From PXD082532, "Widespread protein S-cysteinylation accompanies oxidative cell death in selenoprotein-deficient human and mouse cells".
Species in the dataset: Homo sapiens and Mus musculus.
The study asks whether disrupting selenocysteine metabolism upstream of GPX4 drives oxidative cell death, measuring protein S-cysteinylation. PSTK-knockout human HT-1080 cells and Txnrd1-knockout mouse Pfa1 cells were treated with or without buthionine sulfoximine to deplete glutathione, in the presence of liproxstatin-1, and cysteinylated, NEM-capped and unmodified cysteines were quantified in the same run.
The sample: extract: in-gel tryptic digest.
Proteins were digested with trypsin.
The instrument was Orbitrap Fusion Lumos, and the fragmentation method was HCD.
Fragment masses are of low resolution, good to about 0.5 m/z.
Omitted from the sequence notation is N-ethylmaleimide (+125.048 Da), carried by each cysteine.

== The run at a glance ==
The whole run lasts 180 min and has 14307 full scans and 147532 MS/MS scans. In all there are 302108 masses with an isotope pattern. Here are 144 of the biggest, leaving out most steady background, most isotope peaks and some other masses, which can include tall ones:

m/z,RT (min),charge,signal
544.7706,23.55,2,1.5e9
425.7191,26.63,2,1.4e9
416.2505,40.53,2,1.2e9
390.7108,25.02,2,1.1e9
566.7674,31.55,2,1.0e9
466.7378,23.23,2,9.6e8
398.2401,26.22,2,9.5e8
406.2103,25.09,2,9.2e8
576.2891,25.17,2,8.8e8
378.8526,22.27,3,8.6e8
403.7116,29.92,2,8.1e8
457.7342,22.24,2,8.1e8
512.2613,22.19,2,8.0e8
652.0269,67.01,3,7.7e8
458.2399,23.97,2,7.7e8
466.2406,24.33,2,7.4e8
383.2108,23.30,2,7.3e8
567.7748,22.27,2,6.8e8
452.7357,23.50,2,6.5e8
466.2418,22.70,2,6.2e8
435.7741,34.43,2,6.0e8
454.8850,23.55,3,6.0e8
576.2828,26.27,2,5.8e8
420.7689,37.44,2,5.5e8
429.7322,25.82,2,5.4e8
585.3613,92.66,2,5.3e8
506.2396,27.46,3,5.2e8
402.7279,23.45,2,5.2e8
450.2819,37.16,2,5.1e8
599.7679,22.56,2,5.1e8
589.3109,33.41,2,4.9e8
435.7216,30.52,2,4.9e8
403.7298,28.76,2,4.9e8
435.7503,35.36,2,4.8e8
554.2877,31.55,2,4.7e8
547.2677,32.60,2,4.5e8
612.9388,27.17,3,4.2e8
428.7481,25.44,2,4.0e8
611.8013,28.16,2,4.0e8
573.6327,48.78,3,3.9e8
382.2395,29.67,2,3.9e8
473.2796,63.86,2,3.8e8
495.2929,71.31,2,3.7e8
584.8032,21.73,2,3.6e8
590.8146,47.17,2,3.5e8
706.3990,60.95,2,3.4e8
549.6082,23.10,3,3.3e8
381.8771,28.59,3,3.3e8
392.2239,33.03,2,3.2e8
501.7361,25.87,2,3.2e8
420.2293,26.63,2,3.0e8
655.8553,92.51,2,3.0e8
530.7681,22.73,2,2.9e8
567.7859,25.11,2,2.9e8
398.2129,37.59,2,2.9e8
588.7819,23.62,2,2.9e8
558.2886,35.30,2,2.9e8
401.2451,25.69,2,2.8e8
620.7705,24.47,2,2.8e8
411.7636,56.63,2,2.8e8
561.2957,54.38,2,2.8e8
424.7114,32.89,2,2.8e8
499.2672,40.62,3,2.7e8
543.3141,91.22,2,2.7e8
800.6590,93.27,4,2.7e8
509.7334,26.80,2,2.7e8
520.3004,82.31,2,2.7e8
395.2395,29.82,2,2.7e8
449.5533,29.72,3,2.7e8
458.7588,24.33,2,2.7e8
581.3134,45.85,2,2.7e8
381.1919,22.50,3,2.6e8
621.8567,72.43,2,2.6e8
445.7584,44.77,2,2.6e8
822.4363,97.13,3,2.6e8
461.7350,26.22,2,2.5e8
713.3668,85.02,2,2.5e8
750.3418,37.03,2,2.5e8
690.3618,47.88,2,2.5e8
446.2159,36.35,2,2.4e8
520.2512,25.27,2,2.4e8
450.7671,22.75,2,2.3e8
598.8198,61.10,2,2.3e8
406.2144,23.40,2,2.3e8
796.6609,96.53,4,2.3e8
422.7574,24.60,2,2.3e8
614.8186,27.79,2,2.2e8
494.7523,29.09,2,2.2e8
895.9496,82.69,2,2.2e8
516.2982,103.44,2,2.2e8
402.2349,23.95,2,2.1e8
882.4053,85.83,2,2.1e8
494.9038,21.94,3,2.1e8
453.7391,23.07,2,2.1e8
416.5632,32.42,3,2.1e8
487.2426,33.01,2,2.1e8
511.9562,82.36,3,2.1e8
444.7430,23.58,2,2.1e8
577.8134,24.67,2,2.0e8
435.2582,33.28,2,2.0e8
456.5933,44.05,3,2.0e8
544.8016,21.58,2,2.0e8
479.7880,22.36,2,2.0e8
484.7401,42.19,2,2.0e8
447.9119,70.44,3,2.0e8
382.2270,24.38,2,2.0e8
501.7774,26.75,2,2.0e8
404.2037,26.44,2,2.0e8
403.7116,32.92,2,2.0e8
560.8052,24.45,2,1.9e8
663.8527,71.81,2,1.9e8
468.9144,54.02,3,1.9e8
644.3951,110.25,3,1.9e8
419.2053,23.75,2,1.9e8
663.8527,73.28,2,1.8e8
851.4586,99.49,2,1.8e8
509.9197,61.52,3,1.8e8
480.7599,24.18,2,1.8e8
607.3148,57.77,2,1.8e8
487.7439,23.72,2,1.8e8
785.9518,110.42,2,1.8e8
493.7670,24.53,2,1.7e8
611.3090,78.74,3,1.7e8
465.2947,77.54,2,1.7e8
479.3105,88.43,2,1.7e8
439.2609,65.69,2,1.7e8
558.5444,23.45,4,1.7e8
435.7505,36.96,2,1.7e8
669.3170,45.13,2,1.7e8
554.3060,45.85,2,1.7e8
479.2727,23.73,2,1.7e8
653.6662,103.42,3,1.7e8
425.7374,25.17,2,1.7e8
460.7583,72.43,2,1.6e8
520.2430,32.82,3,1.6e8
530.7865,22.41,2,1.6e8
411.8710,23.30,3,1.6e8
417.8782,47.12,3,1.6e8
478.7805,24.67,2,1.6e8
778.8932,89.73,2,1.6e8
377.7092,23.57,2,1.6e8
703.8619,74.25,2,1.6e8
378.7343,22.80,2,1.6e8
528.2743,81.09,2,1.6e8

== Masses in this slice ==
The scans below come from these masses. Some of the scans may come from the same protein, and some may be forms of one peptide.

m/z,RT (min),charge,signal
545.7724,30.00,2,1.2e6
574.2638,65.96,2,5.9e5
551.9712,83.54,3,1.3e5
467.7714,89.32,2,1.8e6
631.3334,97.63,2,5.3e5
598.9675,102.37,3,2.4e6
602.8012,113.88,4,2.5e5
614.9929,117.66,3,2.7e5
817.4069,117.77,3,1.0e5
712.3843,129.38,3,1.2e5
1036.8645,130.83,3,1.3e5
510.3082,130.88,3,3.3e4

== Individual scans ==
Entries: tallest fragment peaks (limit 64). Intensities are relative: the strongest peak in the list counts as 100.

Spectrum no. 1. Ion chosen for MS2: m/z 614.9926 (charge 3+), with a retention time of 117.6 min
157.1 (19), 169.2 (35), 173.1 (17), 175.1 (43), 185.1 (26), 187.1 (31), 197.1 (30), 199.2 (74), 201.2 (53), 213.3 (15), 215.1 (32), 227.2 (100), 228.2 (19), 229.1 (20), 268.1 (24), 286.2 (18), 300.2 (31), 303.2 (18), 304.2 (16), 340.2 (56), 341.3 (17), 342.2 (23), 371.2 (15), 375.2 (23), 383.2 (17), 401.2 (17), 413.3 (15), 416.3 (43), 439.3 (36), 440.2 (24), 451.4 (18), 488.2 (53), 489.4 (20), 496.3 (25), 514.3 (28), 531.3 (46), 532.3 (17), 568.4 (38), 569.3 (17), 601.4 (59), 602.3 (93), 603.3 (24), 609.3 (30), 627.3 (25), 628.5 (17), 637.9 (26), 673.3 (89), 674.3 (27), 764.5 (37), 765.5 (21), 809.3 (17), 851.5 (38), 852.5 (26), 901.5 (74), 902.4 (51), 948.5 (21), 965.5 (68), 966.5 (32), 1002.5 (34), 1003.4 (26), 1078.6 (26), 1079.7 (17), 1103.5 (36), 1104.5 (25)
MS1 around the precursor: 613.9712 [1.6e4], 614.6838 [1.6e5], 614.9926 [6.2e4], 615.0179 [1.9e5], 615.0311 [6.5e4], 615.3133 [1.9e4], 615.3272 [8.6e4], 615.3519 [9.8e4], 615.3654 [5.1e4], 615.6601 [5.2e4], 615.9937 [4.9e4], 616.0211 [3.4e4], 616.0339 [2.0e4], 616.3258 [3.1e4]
Top candidate: LTAIDILTTCAADIQR
Estimated confidence: 0.99
Alternative assignments: none found
Ions assigned:
- 157.1: y1-H2O
- 175.1: y1
- 187.1: a2
- 215.1: b2
- 268.1: b3-H2O
- 286.2: b3
- 303.2: y2
- 416.3: y3
- 451.4: y7^2
- 496.3: b5-H2O
- 514.3: b5
- 531.3: y4
- 532.3: y4 13C
- 602.3: y5
- 603.3: y5 13C
- 627.3: b6
- 673.3: y6
- 674.3: y6 13C
- 901.5: y7
- 902.4: y7 13C
- 1002.5: y8
- 1003.4: y8 13C
- 1103.5: y9
- 1104.5: y9 13C

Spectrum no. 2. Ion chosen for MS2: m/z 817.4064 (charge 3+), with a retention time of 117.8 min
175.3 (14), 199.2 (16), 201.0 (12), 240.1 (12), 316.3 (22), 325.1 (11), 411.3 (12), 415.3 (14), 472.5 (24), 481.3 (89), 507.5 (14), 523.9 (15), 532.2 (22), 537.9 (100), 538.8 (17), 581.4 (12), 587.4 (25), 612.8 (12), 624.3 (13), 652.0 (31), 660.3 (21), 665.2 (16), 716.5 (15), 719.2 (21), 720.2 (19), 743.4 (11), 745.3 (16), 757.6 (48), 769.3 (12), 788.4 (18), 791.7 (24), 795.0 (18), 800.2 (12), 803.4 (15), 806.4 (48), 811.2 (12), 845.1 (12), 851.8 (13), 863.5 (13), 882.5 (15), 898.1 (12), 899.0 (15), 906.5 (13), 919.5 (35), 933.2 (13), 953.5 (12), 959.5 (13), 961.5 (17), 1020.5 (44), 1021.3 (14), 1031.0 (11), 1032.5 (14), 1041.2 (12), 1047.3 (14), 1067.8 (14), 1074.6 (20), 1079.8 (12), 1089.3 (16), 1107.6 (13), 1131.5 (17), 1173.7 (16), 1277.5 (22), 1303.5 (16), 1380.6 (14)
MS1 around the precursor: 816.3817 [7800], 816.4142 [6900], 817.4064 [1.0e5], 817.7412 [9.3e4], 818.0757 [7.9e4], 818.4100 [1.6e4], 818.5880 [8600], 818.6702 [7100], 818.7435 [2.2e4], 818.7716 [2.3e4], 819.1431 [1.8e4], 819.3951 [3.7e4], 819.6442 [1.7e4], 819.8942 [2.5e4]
Top candidate: [Acetyl]-HLSDHLSELVEQTLSDLEQSK
Estimated confidence: 0.60
Alternative assignments: none found
Ions assigned:
- 481.3: b8^2
- 537.9: b9^2
- 587.4: b10^2 or y5-NH3
- 652.0: b11^2
- 745.3: b6
- 757.6: b13-H2O^2
- 788.4: y7-H2O
- 806.4: y7
- 919.5: y8
- 961.5: b8
- 1020.5: y9
- 1074.6: b9
- 1079.8: y19^2
- 1173.7: b10
- 1277.5: y11

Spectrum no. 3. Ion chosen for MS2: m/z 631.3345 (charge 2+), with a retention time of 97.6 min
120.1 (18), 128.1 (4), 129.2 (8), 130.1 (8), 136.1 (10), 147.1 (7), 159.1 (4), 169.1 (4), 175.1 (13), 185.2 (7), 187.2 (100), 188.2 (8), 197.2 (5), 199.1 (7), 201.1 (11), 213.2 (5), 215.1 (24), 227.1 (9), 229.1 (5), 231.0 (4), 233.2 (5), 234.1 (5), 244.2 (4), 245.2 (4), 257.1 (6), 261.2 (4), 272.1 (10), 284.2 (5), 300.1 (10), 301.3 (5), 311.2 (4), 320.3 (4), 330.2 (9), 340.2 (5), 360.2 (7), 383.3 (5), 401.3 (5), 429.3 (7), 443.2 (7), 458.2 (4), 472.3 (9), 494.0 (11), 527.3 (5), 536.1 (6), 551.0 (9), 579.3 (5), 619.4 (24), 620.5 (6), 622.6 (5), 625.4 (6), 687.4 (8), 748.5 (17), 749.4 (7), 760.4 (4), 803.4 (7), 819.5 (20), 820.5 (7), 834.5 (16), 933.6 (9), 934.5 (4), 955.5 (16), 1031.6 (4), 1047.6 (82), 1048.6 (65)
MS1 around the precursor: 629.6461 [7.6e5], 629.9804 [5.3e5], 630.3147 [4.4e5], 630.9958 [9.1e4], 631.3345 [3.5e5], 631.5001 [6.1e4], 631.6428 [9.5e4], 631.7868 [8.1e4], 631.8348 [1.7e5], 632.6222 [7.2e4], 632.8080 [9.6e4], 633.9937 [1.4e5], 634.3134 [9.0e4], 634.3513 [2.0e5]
Top candidate: TICAEFAILR
Estimated confidence: 0.99
Alternative assignments: none found
Ions assigned:
- 120.1: imm. F
- 175.1: y1
- 187.2: a2
- 197.2: b2-H2O
- 215.1: b2
- 383.3: y3-H2O
- 401.3: y3
- 443.2: b3
- 472.3: y4
- 619.4: y5
- 620.5: y5 13C
- 625.4: b5-H2O
- 748.5: y6
- 749.4: y6 13C
- 819.5: y7
- 820.5: y7 13C
- 1047.6: y8
- 1048.6: y8 13C

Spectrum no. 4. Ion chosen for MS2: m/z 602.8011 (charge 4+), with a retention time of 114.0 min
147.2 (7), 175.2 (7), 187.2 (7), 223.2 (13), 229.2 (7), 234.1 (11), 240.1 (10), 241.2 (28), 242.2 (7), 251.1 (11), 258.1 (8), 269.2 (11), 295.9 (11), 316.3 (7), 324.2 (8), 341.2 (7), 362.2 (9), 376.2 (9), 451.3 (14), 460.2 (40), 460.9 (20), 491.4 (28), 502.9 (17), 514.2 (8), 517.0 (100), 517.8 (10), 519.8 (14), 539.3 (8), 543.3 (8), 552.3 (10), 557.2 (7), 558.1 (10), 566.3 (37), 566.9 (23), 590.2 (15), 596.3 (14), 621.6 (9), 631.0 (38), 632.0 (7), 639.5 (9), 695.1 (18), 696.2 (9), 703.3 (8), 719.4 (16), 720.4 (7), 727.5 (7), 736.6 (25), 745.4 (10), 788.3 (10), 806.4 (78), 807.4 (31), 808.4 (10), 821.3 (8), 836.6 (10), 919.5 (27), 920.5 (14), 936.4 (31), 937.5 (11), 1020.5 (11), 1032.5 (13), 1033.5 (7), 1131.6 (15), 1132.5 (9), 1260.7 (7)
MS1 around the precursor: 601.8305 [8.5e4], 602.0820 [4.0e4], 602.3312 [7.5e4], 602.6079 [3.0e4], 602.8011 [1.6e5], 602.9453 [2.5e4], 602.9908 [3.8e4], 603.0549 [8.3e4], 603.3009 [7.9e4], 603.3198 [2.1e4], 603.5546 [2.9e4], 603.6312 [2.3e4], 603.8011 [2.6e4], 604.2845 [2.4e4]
Top candidate: HLSDHLSELVEQTLSDLEQSK
Estimated confidence: 0.99
Alternative assignments: none found
Ions assigned:
- 147.2: y1
- 223.2: a2
- 234.1: y2
- 251.1: b2
- 295.9: b5^2
- 362.2: y3
- 460.2: b8^2 or y8^2
- 491.4: y4
- 517.0: b9^2
- 566.3: b10^2
- 590.2: b5
- 631.0: b11^2
- 639.5: y11^2
- 695.1: b12^2
- 703.3: b6
- 719.4: y6
- 720.4: y6 13C
- 736.6: b13-H2O^2 or y13-H2O^2
- 745.4: y13^2 or b13^2
- 806.4: y7
- 807.4: y7 13C
- 836.6: b15-H2O^2
- 919.5: y8 or b8
- 1020.5: y9
- 1032.5: b9
- 1033.5: b9 13C
- 1131.6: b10 or b20^2
- 1260.7: b11

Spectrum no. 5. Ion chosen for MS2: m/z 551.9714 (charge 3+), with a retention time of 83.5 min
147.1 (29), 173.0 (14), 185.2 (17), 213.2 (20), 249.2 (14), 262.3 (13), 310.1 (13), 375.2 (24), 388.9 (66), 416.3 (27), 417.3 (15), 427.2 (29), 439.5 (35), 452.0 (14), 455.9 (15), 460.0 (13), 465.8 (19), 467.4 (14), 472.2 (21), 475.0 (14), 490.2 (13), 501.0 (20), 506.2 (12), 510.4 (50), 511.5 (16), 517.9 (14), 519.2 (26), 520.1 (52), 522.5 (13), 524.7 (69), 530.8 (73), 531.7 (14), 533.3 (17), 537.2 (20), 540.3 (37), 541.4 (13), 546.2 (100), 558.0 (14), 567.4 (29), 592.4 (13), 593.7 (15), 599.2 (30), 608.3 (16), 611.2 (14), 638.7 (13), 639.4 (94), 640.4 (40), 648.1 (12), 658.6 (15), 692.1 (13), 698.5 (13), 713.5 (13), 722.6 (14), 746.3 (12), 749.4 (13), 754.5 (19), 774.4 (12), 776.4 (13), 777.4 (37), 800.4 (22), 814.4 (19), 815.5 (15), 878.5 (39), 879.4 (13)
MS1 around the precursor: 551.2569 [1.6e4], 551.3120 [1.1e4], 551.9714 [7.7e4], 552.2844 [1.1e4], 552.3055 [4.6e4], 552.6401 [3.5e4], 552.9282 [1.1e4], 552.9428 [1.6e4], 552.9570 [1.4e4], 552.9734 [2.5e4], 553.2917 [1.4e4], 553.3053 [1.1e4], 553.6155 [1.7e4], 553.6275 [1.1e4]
Top candidate: [Acetyl]-RLDLVHTAALM[Oxidation]LDK
Estimated confidence: 0.70
Alternative assignments: none found
Ions assigned:
- 147.1: y1
- 375.2: y3
- 388.9: b6^2 or y7^2
- 427.2: b3
- 439.5: b7^2 or y8^2
- 475.0: b8^2
- 510.4: b9^2
- 540.3: b4
- 541.4: b4 13C
- 546.2: parent-H2O^3
- 558.0: y10^2 or b10-H2O^2
- 639.4: b5
- 754.5: b13^2
- 776.4: b6
- 777.4: y7
- 878.5: y8
- 879.4: y8 13C

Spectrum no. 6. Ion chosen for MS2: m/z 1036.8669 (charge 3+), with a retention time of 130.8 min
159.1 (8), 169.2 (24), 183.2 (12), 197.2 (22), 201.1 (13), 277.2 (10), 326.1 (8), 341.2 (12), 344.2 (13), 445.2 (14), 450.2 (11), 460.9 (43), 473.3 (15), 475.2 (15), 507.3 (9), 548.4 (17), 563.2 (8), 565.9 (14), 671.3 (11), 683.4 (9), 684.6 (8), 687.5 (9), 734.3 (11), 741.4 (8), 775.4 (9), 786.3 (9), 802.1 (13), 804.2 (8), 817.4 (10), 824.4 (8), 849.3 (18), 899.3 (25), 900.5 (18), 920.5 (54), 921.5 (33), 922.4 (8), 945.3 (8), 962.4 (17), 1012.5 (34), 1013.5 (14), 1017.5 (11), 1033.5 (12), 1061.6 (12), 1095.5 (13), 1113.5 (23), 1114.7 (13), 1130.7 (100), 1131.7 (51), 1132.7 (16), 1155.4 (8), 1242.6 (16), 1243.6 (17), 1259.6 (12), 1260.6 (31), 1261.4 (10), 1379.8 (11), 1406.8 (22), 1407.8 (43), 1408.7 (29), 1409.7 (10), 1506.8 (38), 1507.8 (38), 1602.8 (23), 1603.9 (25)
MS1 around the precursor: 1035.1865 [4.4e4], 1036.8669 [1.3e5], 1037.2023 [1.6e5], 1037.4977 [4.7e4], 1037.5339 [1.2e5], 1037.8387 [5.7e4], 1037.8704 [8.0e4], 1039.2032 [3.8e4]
Top candidate: [Acetyl]-YAQDEHLITFFVPVFEPLPPQYFIR
Estimated confidence: 0.40
Alternative assignments: none found
Ions assigned:
- 277.2: b2
- 450.2: b7^2
- 460.9: y7^2
- 565.9: y9^2
- 786.3: b6
- 802.1: y13^2
- 899.3: b7
- 900.5: b7 13C
- 920.5: y7
- 921.5: y7 13C
- 1012.5: b8
- 1013.5: b8 13C
- 1033.5: y8
- 1095.5: b9-H2O or b18^2
- 1113.5: b9
- 1114.7: b9 13C
- 1130.7: y9
- 1131.7: y9 13C
- 1242.6: b10-H2O or y10-NH3
- 1243.6: b10-NH3
- 1259.6: y10
- 1260.6: b10
- 1406.8: y11
- 1407.8: b11
- 1408.7: b11 13C
- 1506.8: b12
- 1507.8: b12 13C
- 1602.8: y13
- 1603.9: b13

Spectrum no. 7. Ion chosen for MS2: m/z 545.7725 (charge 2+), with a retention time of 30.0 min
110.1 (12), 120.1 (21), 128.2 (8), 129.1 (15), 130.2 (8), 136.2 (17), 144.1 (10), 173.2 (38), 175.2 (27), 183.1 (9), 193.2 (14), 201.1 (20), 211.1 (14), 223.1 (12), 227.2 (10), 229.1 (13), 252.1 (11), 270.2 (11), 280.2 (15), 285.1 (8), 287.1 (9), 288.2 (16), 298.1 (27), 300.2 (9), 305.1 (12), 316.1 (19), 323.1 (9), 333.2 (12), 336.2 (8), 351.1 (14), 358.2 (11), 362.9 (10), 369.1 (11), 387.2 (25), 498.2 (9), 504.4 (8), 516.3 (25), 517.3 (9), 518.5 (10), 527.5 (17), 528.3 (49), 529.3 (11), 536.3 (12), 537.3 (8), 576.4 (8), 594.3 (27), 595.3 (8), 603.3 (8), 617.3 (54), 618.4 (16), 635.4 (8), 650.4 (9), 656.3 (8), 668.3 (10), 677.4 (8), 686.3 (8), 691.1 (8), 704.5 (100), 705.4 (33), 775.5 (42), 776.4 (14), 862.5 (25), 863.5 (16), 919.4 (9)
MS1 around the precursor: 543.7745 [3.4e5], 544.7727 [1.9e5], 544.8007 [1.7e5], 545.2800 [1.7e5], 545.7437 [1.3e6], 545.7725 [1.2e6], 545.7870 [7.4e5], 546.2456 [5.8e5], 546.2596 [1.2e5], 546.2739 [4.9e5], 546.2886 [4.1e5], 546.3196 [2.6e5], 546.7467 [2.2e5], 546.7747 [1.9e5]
Top candidate: [Acetyl]-EGSASTEVLR
Estimated confidence: 0.85
Alternative assignments: none found
Ions assigned:
- 144.1: a1
- 175.2: y1
- 201.1: a2
- 211.1: b2-H2O
- 229.1: b2
- 288.2: a3 or y2
- 298.1: b3-H2O
- 316.1: b3
- 369.1: b4-H2O
- 387.2: b4 or y3
- 516.3: y4
- 517.3: y4 13C
- 617.3: y5
- 618.4: y5 13C
- 704.5: y6
- 705.4: y6 13C
- 775.5: y7
- 776.4: y7 13C
- 862.5: y8
- 863.5: y8 13C
- 919.4: y9

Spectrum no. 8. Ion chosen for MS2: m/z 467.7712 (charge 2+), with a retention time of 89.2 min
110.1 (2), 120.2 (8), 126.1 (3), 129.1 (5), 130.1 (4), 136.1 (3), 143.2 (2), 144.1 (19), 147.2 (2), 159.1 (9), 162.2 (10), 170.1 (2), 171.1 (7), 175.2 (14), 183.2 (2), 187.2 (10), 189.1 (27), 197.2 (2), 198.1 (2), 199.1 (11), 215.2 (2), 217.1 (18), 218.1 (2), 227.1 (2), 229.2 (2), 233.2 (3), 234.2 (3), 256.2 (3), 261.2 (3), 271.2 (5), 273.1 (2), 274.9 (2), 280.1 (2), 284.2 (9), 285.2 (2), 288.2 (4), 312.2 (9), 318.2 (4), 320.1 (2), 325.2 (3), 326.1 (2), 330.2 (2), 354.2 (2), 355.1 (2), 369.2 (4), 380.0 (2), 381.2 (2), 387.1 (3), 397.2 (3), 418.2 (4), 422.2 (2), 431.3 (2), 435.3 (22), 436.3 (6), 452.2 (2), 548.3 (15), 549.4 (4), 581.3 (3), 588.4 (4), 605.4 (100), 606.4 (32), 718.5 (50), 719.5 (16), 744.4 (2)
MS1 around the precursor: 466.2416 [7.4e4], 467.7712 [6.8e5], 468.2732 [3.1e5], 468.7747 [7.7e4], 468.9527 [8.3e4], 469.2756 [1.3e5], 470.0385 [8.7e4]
Top candidate: DTLGLFLR
Estimated confidence: 0.99
Alternative assignments: none found
Ions assigned:
- 120.2: imm. F
- 175.2: y1
- 189.1: a2
- 199.1: b2-H2O
- 217.1: b2
- 271.2: y2-NH3
- 288.2: y2
- 312.2: b3-H2O
- 369.2: b4-H2O
- 387.1: b4
- 418.2: y3-NH3
- 435.3: y3
- 436.3: y3 13C
- 548.3: y4
- 549.4: y4 13C
- 588.4: y5-NH3
- 605.4: y5
- 606.4: y5 13C
- 718.5: y6
- 719.5: y6 13C

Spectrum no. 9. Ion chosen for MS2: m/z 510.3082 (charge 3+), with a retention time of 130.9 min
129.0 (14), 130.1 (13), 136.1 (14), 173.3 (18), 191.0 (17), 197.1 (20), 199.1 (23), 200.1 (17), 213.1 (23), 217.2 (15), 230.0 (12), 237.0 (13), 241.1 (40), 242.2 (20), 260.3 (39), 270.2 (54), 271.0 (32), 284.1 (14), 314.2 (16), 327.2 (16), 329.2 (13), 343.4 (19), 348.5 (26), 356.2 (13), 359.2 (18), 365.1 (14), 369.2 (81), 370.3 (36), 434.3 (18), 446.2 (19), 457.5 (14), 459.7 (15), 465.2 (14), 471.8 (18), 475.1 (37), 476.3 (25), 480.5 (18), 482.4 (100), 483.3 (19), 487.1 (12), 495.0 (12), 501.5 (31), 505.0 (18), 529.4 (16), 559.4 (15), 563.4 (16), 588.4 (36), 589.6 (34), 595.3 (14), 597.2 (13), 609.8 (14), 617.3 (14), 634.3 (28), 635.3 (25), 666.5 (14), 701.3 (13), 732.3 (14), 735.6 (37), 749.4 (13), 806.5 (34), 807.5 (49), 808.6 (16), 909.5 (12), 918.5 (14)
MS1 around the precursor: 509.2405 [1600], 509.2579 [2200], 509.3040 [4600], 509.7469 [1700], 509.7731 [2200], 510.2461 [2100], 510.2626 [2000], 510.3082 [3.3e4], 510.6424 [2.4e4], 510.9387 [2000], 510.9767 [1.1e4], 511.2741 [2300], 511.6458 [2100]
Top candidate: [Acetyl]-INVLLQAFISQLK
Estimated confidence: 0.90
Alternative assignments: none found
Ions assigned:
- 260.3: y2
- 270.2: b2
- 369.2: b3
- 482.4: b4
- 483.3: b4 13C
- 588.4: y5
- 735.6: y6
- 806.5: y7

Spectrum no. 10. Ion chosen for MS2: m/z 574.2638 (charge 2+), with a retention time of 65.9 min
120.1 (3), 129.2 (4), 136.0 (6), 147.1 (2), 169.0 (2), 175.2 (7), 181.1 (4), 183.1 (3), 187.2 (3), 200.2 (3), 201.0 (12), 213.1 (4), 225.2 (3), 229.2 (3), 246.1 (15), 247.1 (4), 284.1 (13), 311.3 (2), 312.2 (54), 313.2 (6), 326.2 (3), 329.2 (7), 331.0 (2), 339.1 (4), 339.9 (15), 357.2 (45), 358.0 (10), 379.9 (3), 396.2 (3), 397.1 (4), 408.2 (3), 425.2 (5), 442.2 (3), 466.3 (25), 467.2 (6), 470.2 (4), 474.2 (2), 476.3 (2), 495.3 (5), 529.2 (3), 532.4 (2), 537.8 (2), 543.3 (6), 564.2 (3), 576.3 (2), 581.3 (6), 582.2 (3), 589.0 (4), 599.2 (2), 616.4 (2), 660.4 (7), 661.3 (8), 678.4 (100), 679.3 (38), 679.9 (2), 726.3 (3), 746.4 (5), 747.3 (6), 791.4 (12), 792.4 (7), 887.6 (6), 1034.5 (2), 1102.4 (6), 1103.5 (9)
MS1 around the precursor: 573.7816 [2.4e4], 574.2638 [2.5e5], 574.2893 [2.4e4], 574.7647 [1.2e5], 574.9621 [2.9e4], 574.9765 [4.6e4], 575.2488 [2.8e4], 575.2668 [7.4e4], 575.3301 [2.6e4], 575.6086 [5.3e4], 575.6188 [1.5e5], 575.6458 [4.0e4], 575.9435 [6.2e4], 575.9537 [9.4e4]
Top candidate: CQLPDGSFR
Estimated confidence: 0.99
Alternative assignments: none found
Ions assigned:
- 120.1: imm. F
- 175.2: y1
- 201.0: a1
- 329.2: a2
- 339.1: b2-H2O
- 339.9: y6^2
- 357.2: b2
- 358.0: b2 13C
- 442.2: a3
- 466.3: y4
- 467.2: y4 13C
- 470.2: b3
- 581.3: y5
- 660.4: y6-H2O
- 661.3: y6-NH3
- 678.4: y6
- 679.3: y6 13C
- 791.4: y7
- 792.4: y7 13C

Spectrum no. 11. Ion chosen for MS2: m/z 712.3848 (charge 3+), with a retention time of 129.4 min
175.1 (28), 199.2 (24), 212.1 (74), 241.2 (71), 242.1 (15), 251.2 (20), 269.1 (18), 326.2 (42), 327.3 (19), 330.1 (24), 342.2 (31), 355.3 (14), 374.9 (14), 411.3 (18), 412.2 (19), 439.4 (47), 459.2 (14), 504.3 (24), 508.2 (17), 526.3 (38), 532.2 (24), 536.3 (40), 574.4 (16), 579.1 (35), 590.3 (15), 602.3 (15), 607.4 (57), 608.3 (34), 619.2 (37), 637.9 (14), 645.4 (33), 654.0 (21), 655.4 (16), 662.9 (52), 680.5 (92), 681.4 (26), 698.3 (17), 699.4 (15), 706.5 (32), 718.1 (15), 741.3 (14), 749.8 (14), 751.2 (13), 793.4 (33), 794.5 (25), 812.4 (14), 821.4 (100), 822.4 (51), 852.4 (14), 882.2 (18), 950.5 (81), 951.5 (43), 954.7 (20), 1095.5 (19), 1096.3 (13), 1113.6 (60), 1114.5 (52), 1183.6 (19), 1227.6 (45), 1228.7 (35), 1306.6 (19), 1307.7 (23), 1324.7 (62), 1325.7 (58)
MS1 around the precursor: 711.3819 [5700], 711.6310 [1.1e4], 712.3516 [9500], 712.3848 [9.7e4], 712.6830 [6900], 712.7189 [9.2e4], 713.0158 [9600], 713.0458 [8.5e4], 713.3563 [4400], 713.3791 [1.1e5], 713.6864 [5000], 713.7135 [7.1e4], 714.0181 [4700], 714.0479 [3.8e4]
Top candidate: [Acetyl]-LIGLSATLPNYEDVATFLR
Estimated confidence: 0.80
Alternative assignments: none found
Ions assigned:
- 175.1: y1
- 241.2: a2
- 251.2: b2-H2O
- 269.1: b2
- 326.2: b3
- 411.3: a4 or y7^2
- 439.4: b4
- 526.3: b5
- 536.3: y4
- 590.3: y5-NH3
- 607.4: y5
- 654.0: y11-H2O^2
- 662.9: y11^2
- 698.3: b7
- 821.4: y7
- 822.4: y7 13C
- 950.5: y8
- 951.5: y8 13C
- 1113.6: y9
- 1114.5: y9 13C
- 1227.6: y10
- 1228.7: y10 13C
- 1306.6: y11-H2O
- 1324.7: y11
- 1325.7: y11 13C

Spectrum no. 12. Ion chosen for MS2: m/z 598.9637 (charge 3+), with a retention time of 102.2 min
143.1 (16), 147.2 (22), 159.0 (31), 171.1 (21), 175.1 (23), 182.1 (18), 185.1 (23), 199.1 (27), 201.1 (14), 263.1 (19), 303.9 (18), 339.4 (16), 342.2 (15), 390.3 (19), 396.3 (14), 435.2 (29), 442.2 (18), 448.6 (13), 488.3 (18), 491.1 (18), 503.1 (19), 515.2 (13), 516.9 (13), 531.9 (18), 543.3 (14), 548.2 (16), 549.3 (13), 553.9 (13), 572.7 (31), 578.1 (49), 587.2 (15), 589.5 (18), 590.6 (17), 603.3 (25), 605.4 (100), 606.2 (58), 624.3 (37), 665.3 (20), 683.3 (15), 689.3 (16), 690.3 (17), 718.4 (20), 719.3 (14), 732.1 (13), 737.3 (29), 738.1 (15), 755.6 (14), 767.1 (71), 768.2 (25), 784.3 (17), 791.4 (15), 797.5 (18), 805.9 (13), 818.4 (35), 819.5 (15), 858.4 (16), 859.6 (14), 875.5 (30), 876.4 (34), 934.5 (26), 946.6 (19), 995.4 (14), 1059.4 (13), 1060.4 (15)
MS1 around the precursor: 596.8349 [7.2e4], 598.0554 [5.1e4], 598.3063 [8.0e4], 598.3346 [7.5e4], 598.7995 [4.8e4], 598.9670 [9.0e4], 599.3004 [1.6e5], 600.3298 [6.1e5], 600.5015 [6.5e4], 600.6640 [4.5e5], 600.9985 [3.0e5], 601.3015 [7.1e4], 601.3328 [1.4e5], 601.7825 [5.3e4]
Compared with scan 8, this peptide measures about 860.34 Da heavier. The peaks in common include scan 8's y1, y3, y4, y5 and y6.
Top candidate: DM[Oxidation]CLEKDTLGLFLR
Estimated confidence: 0.99
Alternative assignments: none found
Ions assigned:
- 175.1: y1
- 263.1: b2
- 435.2: y3
- 491.1: b3
- 531.9: y9^2
- 548.2: y4
- 605.4: y5
- 624.3: b10^2
- 718.4: y6
- 767.1: y12^2
- 934.5: y8
- 1059.4: b8-H2O

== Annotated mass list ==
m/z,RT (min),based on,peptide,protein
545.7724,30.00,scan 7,[Acetyl]-EGSASTEVLR,SNRNP200
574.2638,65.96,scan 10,CQLPDGSFR,SNRNP200
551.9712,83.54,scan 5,[Acetyl]-RLDLVHTAALM[Oxidation]LDK (uncertain),"SNRNP200, if the peptide is right"
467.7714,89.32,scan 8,DTLGLFLR,SNRNP200
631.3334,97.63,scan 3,TICAEFAILR,SNRNP200
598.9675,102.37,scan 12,DM[Oxidation]CLEKDTLGLFLR,SNRNP200
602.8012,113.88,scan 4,HLSDHLSELVEQTLSDLEQSK,SNRNP200
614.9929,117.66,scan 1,LTAIDILTTCAADIQR,SNRNP200
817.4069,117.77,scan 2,[Acetyl]-HLSDHLSELVEQTLSDLEQSK (uncertain),"SNRNP200, if the peptide is right"
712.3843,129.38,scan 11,[Acetyl]-LIGLSATLPNYEDVATFLR (uncertain),"SNRNP200, if the peptide is right"
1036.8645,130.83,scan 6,[Acetyl]-YAQDEHLITFFVPVFEPLPPQYFIR (only a guess),"SNRNP200, if the peptide is right"
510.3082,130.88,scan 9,[Acetyl]-INVLLQAFISQLK,SNRNP200

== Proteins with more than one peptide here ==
- Scans 1, 3, 4, 7, 8, 9, 10 and 12: 8 peptides of U5 small nuclear ribonucleoprotein 200 kDa helicase (SNRNP200, O75643, Homo sapiens). These scans cover residues 428-436, 740-763, 1059-1071, 1357-1366, 1571-1586 and 1780-1800 of its 2136 residues. Scans 2, 5, 6 and 11 may belong here too.